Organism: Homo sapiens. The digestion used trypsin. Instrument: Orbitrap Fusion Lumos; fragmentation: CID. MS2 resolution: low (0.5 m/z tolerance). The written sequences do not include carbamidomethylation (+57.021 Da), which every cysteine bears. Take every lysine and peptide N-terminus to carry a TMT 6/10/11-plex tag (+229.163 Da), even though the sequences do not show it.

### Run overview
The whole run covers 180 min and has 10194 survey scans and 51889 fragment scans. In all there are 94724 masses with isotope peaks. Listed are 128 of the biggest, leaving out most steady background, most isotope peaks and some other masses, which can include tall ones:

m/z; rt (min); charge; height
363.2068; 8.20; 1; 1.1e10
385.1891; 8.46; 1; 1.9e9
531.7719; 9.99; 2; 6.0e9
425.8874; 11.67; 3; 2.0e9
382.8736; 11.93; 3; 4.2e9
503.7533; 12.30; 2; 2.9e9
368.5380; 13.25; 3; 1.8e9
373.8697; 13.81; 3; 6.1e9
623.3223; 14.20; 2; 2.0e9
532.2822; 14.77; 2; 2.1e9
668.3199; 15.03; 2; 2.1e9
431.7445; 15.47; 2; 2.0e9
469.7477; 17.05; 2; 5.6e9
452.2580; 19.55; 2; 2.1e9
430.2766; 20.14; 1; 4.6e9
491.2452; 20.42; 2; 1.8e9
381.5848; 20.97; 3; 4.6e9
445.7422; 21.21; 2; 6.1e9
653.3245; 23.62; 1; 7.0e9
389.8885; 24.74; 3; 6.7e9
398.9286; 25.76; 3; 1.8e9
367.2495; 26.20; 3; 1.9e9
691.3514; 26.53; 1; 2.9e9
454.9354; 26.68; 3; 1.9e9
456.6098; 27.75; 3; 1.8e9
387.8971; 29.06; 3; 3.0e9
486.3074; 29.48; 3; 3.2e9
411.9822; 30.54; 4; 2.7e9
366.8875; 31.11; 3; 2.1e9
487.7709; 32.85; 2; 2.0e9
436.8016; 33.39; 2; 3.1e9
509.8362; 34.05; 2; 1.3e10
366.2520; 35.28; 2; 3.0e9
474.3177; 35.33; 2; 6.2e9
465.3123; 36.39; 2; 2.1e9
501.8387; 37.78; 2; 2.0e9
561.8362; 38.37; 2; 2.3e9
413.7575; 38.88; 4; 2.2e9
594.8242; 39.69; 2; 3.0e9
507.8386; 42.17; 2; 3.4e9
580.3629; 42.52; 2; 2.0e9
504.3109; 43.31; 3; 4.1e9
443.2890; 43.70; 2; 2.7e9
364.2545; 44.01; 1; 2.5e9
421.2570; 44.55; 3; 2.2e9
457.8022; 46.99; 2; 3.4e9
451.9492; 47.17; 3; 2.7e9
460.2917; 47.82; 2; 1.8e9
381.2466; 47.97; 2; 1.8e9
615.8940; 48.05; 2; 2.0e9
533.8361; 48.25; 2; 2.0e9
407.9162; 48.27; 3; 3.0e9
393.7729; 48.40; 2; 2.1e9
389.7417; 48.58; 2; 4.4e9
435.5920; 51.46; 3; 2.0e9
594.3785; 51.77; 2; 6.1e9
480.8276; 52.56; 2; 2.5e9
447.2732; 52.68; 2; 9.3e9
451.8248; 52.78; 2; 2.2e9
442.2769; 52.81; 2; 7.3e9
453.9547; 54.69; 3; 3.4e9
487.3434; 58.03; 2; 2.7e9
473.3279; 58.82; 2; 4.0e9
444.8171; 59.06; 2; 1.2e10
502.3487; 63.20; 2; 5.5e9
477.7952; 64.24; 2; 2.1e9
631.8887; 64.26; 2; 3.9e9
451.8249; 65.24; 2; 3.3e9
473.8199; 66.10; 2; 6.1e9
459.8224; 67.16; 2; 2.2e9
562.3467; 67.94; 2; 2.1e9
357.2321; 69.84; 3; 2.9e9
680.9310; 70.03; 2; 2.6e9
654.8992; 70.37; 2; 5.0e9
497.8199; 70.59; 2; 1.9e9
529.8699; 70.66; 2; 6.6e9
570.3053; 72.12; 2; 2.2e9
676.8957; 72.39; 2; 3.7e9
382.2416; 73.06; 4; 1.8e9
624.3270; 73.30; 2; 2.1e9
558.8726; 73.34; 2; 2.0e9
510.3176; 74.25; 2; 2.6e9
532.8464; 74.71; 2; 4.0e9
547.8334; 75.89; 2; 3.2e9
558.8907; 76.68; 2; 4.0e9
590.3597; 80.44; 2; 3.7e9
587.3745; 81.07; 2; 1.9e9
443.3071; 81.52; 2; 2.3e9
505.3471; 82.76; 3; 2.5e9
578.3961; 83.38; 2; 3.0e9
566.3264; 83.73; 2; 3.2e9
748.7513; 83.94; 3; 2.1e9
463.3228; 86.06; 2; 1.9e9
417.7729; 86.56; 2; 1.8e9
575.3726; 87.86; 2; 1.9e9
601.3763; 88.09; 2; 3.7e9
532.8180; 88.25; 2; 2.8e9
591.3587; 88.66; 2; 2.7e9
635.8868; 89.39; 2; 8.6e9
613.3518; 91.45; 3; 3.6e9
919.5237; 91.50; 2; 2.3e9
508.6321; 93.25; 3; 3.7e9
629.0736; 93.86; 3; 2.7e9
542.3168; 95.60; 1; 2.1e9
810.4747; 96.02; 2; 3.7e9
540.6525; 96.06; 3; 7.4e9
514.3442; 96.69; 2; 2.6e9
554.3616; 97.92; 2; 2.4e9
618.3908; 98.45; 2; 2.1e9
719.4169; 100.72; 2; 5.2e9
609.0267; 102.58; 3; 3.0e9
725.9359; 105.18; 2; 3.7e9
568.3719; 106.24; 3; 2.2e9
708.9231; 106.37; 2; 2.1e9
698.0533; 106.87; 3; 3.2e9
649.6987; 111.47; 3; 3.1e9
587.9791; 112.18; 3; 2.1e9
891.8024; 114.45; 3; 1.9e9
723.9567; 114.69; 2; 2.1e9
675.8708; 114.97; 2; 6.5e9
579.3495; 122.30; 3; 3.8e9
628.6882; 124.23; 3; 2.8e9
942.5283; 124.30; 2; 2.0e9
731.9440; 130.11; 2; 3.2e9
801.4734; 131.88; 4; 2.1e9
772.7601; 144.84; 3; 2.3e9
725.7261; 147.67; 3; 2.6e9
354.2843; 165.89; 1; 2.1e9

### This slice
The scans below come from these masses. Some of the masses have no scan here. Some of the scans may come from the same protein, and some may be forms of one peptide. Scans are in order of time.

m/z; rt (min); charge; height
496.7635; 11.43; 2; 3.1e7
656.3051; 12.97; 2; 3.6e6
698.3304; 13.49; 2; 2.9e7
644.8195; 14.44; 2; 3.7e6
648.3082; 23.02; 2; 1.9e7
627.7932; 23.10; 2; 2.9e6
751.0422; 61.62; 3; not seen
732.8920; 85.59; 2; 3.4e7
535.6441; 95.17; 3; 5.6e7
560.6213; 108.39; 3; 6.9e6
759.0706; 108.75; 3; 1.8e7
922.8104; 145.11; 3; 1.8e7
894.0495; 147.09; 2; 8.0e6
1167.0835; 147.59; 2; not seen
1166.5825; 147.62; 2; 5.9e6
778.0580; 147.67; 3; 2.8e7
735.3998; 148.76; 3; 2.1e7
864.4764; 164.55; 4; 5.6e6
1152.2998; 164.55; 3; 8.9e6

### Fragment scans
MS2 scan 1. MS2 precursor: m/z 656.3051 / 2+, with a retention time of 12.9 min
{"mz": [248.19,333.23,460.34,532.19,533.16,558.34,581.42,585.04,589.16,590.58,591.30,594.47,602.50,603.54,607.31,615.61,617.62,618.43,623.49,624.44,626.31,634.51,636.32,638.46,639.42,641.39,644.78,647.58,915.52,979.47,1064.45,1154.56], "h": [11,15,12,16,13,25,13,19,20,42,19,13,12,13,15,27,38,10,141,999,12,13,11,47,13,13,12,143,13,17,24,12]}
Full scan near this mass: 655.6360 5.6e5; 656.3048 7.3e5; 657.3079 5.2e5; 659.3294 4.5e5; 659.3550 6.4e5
Matched peaks: 647.58 parent-H2O²⁺
Peptide call: TEENM(ox)EGTR
Posterior probability: 0.90
Could also be: none
Source protein: Biorientation of chromosomes in cell division protein 1-like 1 (BOD1L1, Q8NFC6)

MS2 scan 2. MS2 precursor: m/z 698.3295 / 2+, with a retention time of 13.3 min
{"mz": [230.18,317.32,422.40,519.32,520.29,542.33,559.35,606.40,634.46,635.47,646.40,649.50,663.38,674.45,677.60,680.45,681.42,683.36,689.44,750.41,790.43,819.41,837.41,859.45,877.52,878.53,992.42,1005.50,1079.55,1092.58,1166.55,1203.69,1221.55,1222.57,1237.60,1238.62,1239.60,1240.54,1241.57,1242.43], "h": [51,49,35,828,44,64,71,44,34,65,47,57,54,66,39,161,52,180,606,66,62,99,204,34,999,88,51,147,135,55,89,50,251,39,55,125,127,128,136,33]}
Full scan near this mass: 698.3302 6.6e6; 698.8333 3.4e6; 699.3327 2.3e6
Matched peaks: 877.52 y9 | 519.32 b3 | 689.44 parent-H2O²⁺ | 1221.55 b11 | 837.41 b7 | 1005.50 b9 | 1079.55 y11 | 819.41 b7-H2O | 878.53 y9 iso1 | 559.35 y5 | 750.41 b6 | 635.47 a5 | 542.33 y5-NH3 | 790.43 y8 | 1092.58 b10 | 663.38 b5 | 992.42 y10 | 1203.69 b11-H2O | 317.32 b1 | 646.40 y6 | 606.40 b4 | 520.29 b3 iso1 | 1222.57 b11 iso1 | 859.45 y9-H2O
Peptide call: SSDSGSSPASER
Posterior probability: 0.99
Could also be: none
Source protein: [Pyruvate dehydrogenase (acetyl-transferring)] kinase isozyme 1, mitochondrial (PDK1, Q15118)

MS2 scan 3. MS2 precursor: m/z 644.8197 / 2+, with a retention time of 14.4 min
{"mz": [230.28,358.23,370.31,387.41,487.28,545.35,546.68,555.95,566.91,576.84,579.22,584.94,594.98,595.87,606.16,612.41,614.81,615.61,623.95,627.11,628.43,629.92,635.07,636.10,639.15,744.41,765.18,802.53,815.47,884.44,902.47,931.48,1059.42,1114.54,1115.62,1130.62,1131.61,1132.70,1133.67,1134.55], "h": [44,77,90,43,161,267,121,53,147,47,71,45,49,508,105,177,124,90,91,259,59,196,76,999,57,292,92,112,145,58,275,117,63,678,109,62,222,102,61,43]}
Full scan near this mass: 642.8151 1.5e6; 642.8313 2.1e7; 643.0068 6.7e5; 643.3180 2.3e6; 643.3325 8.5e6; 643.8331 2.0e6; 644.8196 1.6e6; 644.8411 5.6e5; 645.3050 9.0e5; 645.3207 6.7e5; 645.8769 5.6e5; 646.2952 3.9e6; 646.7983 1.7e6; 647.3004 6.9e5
Matched peaks: 636.10 parent-H2O²⁺ | 1114.54 b8 | 744.41 b4 | 902.47 b6 | 545.35 y5 | 487.28 b2 | 815.47 b5 | 931.48 y8 | 802.53 y7 | 1115.62 b8 iso1 | 370.31 y3-NH3 | 358.23 b1 | 884.44 b6-H2O | 387.41 y3
Peptide call: QEQEASPDR
Posterior probability: 0.99
Could also be: none
Source protein: Rho guanine nucleotide exchange factor 10 (ARHGEF10, O15013)

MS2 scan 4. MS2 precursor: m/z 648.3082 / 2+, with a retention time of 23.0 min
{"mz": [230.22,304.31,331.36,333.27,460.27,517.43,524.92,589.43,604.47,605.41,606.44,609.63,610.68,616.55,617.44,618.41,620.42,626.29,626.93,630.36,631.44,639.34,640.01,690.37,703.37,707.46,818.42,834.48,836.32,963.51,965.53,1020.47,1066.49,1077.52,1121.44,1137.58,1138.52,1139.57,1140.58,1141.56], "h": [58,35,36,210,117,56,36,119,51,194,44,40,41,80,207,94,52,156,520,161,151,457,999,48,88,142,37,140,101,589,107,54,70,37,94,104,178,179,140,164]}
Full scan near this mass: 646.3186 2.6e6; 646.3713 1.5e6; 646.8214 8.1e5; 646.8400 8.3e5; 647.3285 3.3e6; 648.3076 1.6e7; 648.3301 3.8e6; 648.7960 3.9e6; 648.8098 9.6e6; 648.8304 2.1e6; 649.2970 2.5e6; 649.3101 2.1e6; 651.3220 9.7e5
Matched peaks: 963.51 b6 | 639.34 parent-H2O²⁺ | 333.27 y3 | 707.46 y6 | 834.48 b5 | 589.43 b3 | 460.27 b2 | 965.53 y8 | 836.32 y7 | 1121.44 b8 | 703.37 b4 | 1020.47 b7 | 690.37 y6-NH3 | 818.42 y7-H2O | 331.36 b1
Peptide call: TEENMEGTR
Posterior probability: 0.99
Could also be: none
Source protein: Biorientation of chromosomes in cell division protein 1-like 1 (BOD1L1, Q8NFC6)

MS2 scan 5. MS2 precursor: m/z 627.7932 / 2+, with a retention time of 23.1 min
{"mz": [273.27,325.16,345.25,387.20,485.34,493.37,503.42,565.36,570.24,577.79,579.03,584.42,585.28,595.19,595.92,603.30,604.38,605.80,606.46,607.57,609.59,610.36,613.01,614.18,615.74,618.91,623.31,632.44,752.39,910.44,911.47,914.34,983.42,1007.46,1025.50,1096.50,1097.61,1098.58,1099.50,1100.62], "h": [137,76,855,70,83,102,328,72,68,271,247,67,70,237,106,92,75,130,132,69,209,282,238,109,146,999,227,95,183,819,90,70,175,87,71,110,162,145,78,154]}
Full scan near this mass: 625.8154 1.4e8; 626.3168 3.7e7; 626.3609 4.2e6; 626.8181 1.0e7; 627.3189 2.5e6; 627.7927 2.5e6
Matched peaks: 618.91 parent-H2O²⁺ | 345.25 b1 | 910.44 y8 | 503.42 y5 | 595.19 a3 | 623.31 b3 | 752.39 b4 | 983.42 b7 | 632.44 y6 | 911.47 y8 iso1 | 485.34 y5-H2O
Peptide call: N(deam)YDESGSPR
Posterior probability: 0.98
Could also be: none
Source protein: COP9 signalosome complex subunit 2 (COPS2, P61201)

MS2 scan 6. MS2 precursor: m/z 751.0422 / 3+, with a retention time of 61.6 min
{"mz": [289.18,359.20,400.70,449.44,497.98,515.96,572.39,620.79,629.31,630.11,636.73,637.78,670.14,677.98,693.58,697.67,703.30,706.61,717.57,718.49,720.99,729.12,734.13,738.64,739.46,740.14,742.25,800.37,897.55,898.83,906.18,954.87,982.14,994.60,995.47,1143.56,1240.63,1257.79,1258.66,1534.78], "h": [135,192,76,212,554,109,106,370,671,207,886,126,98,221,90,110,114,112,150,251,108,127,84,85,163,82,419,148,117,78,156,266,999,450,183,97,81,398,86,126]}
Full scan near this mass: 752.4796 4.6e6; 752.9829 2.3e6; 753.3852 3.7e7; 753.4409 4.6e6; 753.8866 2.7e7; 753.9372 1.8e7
Matched peaks: 982.14 b16²⁺ | 629.31 b9²⁺ | 497.98 y9²⁺ | 994.60 y9 | 1257.79 b9 | 620.79 b9-H2O²⁺ or b9-NH3²⁺ | 677.98 b10²⁺ | 449.44 y8²⁺ | 359.20 b4²⁺ | 995.47 y9 iso1 | 717.57 b4 or b11-H2O²⁺ | 800.37 y7 | 289.18 y2 | 1534.78 y14 | 897.55 y8 | 703.30 y6 | 515.96 b7²⁺ | 572.39 b8²⁺ | 1143.56 b8 | 1258.66 b9 iso1 | 1240.63 b9-NH3 | 400.70 y7²⁺
Peptide call: SREDSPELNPPPGIEDNR
Posterior probability: 0.90
Could also be: none
Source protein: Histone-lysine N-methyltransferase 2A (KMT2A, Q03164)

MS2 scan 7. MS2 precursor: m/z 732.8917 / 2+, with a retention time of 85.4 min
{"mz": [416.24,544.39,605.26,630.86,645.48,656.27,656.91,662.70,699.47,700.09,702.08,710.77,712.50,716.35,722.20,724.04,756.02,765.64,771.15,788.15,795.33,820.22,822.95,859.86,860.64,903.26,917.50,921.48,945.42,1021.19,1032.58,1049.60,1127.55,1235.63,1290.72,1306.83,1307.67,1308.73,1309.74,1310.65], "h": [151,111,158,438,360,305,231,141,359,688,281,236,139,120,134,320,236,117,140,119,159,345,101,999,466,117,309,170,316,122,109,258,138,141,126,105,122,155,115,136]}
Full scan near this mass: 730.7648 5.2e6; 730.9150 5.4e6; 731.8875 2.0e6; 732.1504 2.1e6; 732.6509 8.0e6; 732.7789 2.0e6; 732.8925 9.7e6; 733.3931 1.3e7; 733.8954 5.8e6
Matched peaks: 645.48 b3 | 820.22 y7 | 724.04 parent-H2O²⁺ | 917.50 b6 | 1049.60 y9 | 921.48 y8 | 416.24 b1 | 1127.55 b8 | 1290.72 b9 | 544.39 b2 | 1032.58 y9-NH3
Peptide call: WQTGTNPLYR
Posterior probability: 0.99
Could also be: none
Source protein: Integrin beta-6 (ITGB6, P18564)

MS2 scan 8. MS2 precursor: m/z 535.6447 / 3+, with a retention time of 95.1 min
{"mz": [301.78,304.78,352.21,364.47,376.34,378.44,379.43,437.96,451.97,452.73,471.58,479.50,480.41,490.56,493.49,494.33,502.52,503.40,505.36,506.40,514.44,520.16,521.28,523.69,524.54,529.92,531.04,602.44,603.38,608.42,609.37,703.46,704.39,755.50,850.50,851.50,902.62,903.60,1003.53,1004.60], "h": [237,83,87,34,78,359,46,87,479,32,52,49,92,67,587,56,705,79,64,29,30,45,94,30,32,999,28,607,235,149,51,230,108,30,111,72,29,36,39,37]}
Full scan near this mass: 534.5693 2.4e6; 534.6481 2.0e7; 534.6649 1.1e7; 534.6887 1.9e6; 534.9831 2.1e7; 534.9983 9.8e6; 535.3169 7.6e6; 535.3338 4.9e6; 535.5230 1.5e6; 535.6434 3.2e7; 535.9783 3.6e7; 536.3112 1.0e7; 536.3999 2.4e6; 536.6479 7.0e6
Matched peaks: 529.92 parent-H2O³⁺ | 502.52 b6²⁺ | 602.44 y3 | 493.49 b6-H2O²⁺ | 451.97 b5²⁺ | 378.44 b4²⁺ | 301.78 y3²⁺ | 603.38 y3 iso1 | 703.46 y4 | 608.42 b3 | 850.50 y5 | 704.39 y4 iso1 | 352.21 y4²⁺ | 304.78 b3²⁺ | 376.34 y1 | 851.50 y5 iso1 | 505.36 y2 | 609.37 b3 iso1 | 1003.53 b6 | 755.50 b4 | 506.40 y2 iso1 | 902.62 b5
Peptide call: LQHFFTPEK
Posterior probability: 0.99
Could also be: none
Source protein: Rho guanine nucleotide exchange factor 10 (ARHGEF10, O15013)

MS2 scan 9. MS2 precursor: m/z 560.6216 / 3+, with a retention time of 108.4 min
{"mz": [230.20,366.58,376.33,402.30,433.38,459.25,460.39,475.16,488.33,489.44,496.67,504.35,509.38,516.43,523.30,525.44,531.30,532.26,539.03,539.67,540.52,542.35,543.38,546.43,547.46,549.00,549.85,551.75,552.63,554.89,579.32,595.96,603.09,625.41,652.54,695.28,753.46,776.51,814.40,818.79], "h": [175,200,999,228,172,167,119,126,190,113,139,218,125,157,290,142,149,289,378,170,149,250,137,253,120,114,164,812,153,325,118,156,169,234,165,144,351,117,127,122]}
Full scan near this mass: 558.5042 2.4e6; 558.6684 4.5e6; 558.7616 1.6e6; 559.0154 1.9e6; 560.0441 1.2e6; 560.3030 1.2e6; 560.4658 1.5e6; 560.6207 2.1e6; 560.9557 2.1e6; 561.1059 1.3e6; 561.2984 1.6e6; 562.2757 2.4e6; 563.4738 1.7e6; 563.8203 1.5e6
Matched peaks: 753.46 y6 or b10²⁺ | 554.89 parent-H2O³⁺ | 625.41 y5 | 488.33 y4 | 652.54 y10²⁺ | 814.40 b4
Peptide call: FYNCLQHALER
Posterior probability: 0.98
Could also be: none
Source protein: tRNA wybutosine-synthesizing protein 3 homolog (TYW3, Q6IPR3)

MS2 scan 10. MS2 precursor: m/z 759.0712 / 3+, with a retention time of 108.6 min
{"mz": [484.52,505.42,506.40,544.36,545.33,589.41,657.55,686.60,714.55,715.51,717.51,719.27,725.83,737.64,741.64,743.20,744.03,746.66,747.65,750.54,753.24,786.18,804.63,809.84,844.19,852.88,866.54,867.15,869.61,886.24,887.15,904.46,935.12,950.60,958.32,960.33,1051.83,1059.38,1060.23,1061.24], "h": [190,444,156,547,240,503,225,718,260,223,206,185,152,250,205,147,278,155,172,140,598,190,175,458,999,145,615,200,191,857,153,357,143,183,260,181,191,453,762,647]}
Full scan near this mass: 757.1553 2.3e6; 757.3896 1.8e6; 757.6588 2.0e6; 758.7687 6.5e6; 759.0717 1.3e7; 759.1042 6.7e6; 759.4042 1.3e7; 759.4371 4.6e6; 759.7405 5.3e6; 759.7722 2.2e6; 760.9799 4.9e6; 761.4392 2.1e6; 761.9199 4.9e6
Matched peaks: 844.19 y13²⁺ | 886.24 b14²⁺ | 686.60 y10²⁺ | 753.24 parent-H2O³⁺ | 589.41 b3 | 505.42 y2 | 904.46 b6 | 744.03 y11²⁺ | 958.32 y15²⁺ | 657.55 b10-H2O²⁺ | 717.51 y4 | 950.60 b15²⁺ | 506.40 y2 iso1
Peptide call: MLDAEDIVNTARPDEK
Posterior probability: 0.70
Could also be: something else (prob. 0.30)
Source protein: Alpha-actinin-4 (ACTN4, O43707), if the peptide is right

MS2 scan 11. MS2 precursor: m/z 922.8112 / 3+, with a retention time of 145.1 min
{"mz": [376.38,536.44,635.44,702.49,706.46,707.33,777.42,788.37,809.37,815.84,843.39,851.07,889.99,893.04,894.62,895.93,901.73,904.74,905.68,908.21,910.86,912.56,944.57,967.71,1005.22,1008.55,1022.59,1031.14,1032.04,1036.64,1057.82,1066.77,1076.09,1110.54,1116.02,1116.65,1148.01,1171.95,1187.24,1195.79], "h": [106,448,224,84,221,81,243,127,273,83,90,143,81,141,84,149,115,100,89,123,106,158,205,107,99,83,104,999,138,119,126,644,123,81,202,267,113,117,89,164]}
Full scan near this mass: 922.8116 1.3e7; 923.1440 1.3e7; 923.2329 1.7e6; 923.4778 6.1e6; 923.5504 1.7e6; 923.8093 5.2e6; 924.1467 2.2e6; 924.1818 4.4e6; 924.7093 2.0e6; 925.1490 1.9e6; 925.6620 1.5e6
Matched peaks: 1031.14 b18²⁺ | 1066.77 b19²⁺ | 536.44 y2 | 809.37 b14²⁺ | 777.42 y5 | 635.44 y3 | 706.46 y4 | 944.57 b7 | 1116.02 b20²⁺ | 1057.82 b19-H2O²⁺ | 1036.64 y7 | 376.38 y1 | 843.39 b6 | 1187.24 b21-H2O²⁺ | 707.33 y4 iso1
Peptide call: ISANIDTPEGGFDAIMQAAVCK
Posterior probability: 0.90
Could also be: none
Source protein: Integrin beta-6 (ITGB6, P18564)

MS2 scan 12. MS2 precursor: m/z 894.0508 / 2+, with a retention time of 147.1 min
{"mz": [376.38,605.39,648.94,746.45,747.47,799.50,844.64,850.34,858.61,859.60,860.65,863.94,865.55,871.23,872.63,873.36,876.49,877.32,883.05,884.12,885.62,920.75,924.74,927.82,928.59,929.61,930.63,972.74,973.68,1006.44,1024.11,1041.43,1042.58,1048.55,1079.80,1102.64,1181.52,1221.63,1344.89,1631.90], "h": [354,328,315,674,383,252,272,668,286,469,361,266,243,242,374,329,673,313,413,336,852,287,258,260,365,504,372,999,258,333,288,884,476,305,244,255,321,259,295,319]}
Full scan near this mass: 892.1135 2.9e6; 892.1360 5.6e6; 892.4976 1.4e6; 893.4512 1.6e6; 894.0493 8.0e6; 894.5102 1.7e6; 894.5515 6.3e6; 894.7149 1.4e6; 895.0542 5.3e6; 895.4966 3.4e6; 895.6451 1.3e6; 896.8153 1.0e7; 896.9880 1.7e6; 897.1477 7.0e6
Matched peaks: 972.74 y7 | 1041.43 b7 | 746.45 y5 | 1042.58 b7 iso1 | 859.60 y6 | 747.47 y5 iso1 | 928.59 b6 | 376.38 y1 | 973.68 y7 iso1
Peptide call: TLEIEILGALEK
Posterior probability: 0.90
Could also be: none
Source protein: EH domain-binding protein 1-like protein 1 (EHBP1L1, Q8N3D4)

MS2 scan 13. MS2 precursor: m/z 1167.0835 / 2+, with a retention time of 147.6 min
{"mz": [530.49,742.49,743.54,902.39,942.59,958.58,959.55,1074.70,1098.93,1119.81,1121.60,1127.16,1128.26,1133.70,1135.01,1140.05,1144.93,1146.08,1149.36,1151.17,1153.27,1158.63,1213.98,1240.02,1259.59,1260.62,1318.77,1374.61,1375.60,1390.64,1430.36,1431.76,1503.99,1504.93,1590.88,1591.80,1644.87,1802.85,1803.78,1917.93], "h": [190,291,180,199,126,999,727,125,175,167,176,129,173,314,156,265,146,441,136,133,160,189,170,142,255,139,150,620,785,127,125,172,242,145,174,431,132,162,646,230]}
Matched peaks: 958.58 y9 | 959.55 y9 iso1 | 1374.61 b9 | 742.49 b4 | 1259.59 b8 | 902.39 b5 | 530.49 b2 | 743.54 b4 iso1 | 1590.88 y14 | 1431.76 b10 | 1802.85 y16 | 1260.62 b8 iso1
Peptide call: WNPDCLMIDGLVSQLGER isolated at M+1
Posterior probability: 0.45
Could also be: WNPDCLMIDGLVSQ(deam)LGER (prob. 0.40)
The 1 Da shift has two readings: isotope or deamidation.
Source protein: Protein ELYS (AHCTF1, Q8WYP5)

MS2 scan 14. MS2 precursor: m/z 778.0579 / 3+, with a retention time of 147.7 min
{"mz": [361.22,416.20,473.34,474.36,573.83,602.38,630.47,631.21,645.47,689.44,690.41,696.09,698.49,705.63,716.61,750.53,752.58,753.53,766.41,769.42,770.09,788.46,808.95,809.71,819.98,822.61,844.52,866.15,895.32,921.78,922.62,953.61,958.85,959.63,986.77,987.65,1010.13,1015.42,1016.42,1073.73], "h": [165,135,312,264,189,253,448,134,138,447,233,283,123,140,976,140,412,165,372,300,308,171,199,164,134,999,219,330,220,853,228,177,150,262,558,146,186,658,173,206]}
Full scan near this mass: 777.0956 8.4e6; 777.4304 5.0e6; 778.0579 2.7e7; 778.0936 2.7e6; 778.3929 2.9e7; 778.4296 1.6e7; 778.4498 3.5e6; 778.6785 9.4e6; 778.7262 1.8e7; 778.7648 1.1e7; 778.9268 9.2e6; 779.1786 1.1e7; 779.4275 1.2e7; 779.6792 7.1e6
Matched peaks: 822.61 b12²⁺ | 716.61 b10²⁺ | 1015.42 b16²⁺ or b6 | 986.77 b15²⁺ | 689.44 y6 | 866.15 b13²⁺ | 474.36 y4 | 602.38 y5 | 690.41 y6 iso1 | 844.52 y15-H2O²⁺ | 1073.73 y10 | 788.46 y7 | 361.22 y3 | 416.20 b1
Peptide call: WNPDCLMIDGLVSQLGER
Posterior probability: 0.99
Could also be: none
Source protein: Protein ELYS (AHCTF1, Q8WYP5)

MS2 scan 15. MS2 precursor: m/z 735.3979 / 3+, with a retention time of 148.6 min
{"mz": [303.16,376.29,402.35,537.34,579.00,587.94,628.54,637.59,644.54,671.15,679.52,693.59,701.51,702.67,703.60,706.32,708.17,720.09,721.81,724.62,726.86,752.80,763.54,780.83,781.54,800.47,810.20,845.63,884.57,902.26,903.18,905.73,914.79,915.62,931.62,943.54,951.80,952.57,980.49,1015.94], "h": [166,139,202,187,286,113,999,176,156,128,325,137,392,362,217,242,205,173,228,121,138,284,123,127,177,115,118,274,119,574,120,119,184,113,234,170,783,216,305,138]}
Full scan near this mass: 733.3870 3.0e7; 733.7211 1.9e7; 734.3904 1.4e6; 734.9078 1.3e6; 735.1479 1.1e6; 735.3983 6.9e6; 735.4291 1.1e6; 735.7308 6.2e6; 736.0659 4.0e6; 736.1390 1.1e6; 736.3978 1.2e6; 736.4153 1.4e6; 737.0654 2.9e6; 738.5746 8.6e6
Matched peaks: 628.54 b10-H2O²⁺ | 951.80 b16²⁺ | 902.26 b15²⁺ | 701.51 y7 | 980.49 b17²⁺ | 579.00 b9-H2O²⁺ | 752.80 b12²⁺ | 845.63 b14²⁺ | 931.62 y9 | 721.81 y14²⁺ | 402.35 y4 | 914.79 y18²⁺ | 637.59 b10²⁺ | 303.16 y3 | 644.54 y6 | 1015.94 b18²⁺ | 763.54 b5 | 905.73 y18-H2O²⁺ | 800.47 y8 | 587.94 b9²⁺
Peptide call: M(ox)MAIAPNVTVMVGELVGAR
Posterior probability: 0.50
Could also be: MM(ox)AIAPNVTVMVGELVGAR (prob. 0.45)
The peaks do not settle the modification site.
Source protein: Nucleolar protein 58 (NOP58, Q9Y2X3)

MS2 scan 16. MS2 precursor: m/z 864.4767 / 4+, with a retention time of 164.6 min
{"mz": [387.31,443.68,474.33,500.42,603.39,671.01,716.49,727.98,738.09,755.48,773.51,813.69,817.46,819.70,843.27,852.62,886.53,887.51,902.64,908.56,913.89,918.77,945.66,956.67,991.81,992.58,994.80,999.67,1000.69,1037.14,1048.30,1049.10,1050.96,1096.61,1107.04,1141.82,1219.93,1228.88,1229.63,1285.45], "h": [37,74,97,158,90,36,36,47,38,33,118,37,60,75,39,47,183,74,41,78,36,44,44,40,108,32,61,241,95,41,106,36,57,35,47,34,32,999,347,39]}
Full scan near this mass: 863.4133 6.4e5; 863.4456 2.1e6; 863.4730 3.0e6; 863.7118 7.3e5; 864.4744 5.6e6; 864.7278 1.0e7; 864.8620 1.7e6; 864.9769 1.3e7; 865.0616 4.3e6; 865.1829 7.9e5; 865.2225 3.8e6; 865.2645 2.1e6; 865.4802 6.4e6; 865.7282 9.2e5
Matched peaks: 1228.88 y22²⁺ | 999.67 b8 | 886.53 b7 | 500.42 a3 | 773.51 b6 | 991.81 b17²⁺ | 1048.30 b18²⁺ | 474.33 y4 | 1000.69 b8 iso1 | 603.39 y5 | 887.51 b7 iso1 | 817.46 y7 | 1285.45 y23²⁺ | 387.31 y3 | 1096.61 b9 | 755.48 b6-H2O
Peptide call: AQVTSGLLPFPEVTLQALGEDEITLESVLR
Posterior probability: 0.90
Could also be: none
Source protein: Protein ELYS (AHCTF1, Q8WYP5)

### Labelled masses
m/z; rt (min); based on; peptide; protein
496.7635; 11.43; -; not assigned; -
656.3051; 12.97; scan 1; TEENM(ox)EGTR; BOD1L1
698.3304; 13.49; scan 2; SSDSGSSPASER; PDK1
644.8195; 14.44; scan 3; QEQEASPDR; ARHGEF10
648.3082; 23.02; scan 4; TEENMEGTR; BOD1L1
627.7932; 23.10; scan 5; N(deam)YDESGSPR; COPS2
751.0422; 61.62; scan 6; SREDSPELNPPPGIEDNR; KMT2A
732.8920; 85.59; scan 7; WQTGTNPLYR; ITGB6
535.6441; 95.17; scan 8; LQHFFTPEK; ARHGEF10
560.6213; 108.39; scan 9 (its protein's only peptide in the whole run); FYNCLQHALER; TYW3 (rests on one peptide)
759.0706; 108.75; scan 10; MLDAEDIVNTARPDEK (uncertain); ACTN4, if the peptide is right
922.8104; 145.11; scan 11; ISANIDTPEGGFDAIMQAAVCK; ITGB6
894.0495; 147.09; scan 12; TLEIEILGALEK; EHBP1L1
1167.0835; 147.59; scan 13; WNPDCLMIDGLVSQLGER isolated at M+1 (uncertain); AHCTF1
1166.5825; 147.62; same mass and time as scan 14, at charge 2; WNPDCLMIDGLVSQLGER; AHCTF1
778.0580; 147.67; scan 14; WNPDCLMIDGLVSQLGER; AHCTF1
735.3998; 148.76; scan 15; M(ox)MAIAPNVTVMVGELVGAR (site uncertain); NOP58
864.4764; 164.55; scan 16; AQVTSGLLPFPEVTLQALGEDEITLESVLR; AHCTF1
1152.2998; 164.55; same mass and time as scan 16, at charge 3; AQVTSGLLPFPEVTLQALGEDEITLESVLR; AHCTF1

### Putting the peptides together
- Scans 3 and 8: 2 peptides of Rho guanine nucleotide exchange factor 10 (ARHGEF10, O15013). These scans cover residues 545-553 and 1014-1022 of its 1369 residues.
- Scans 7 and 11: 2 peptides of Integrin beta-6 (ITGB6, P18564). These scans cover residues 232-253 and 754-763 of its 788 residues.
- Scans 13, 14 and 16: 2 peptides of Protein ELYS (AHCTF1, Q8WYP5). These scans cover residues 6-35 and 718-735 of its 2266 residues.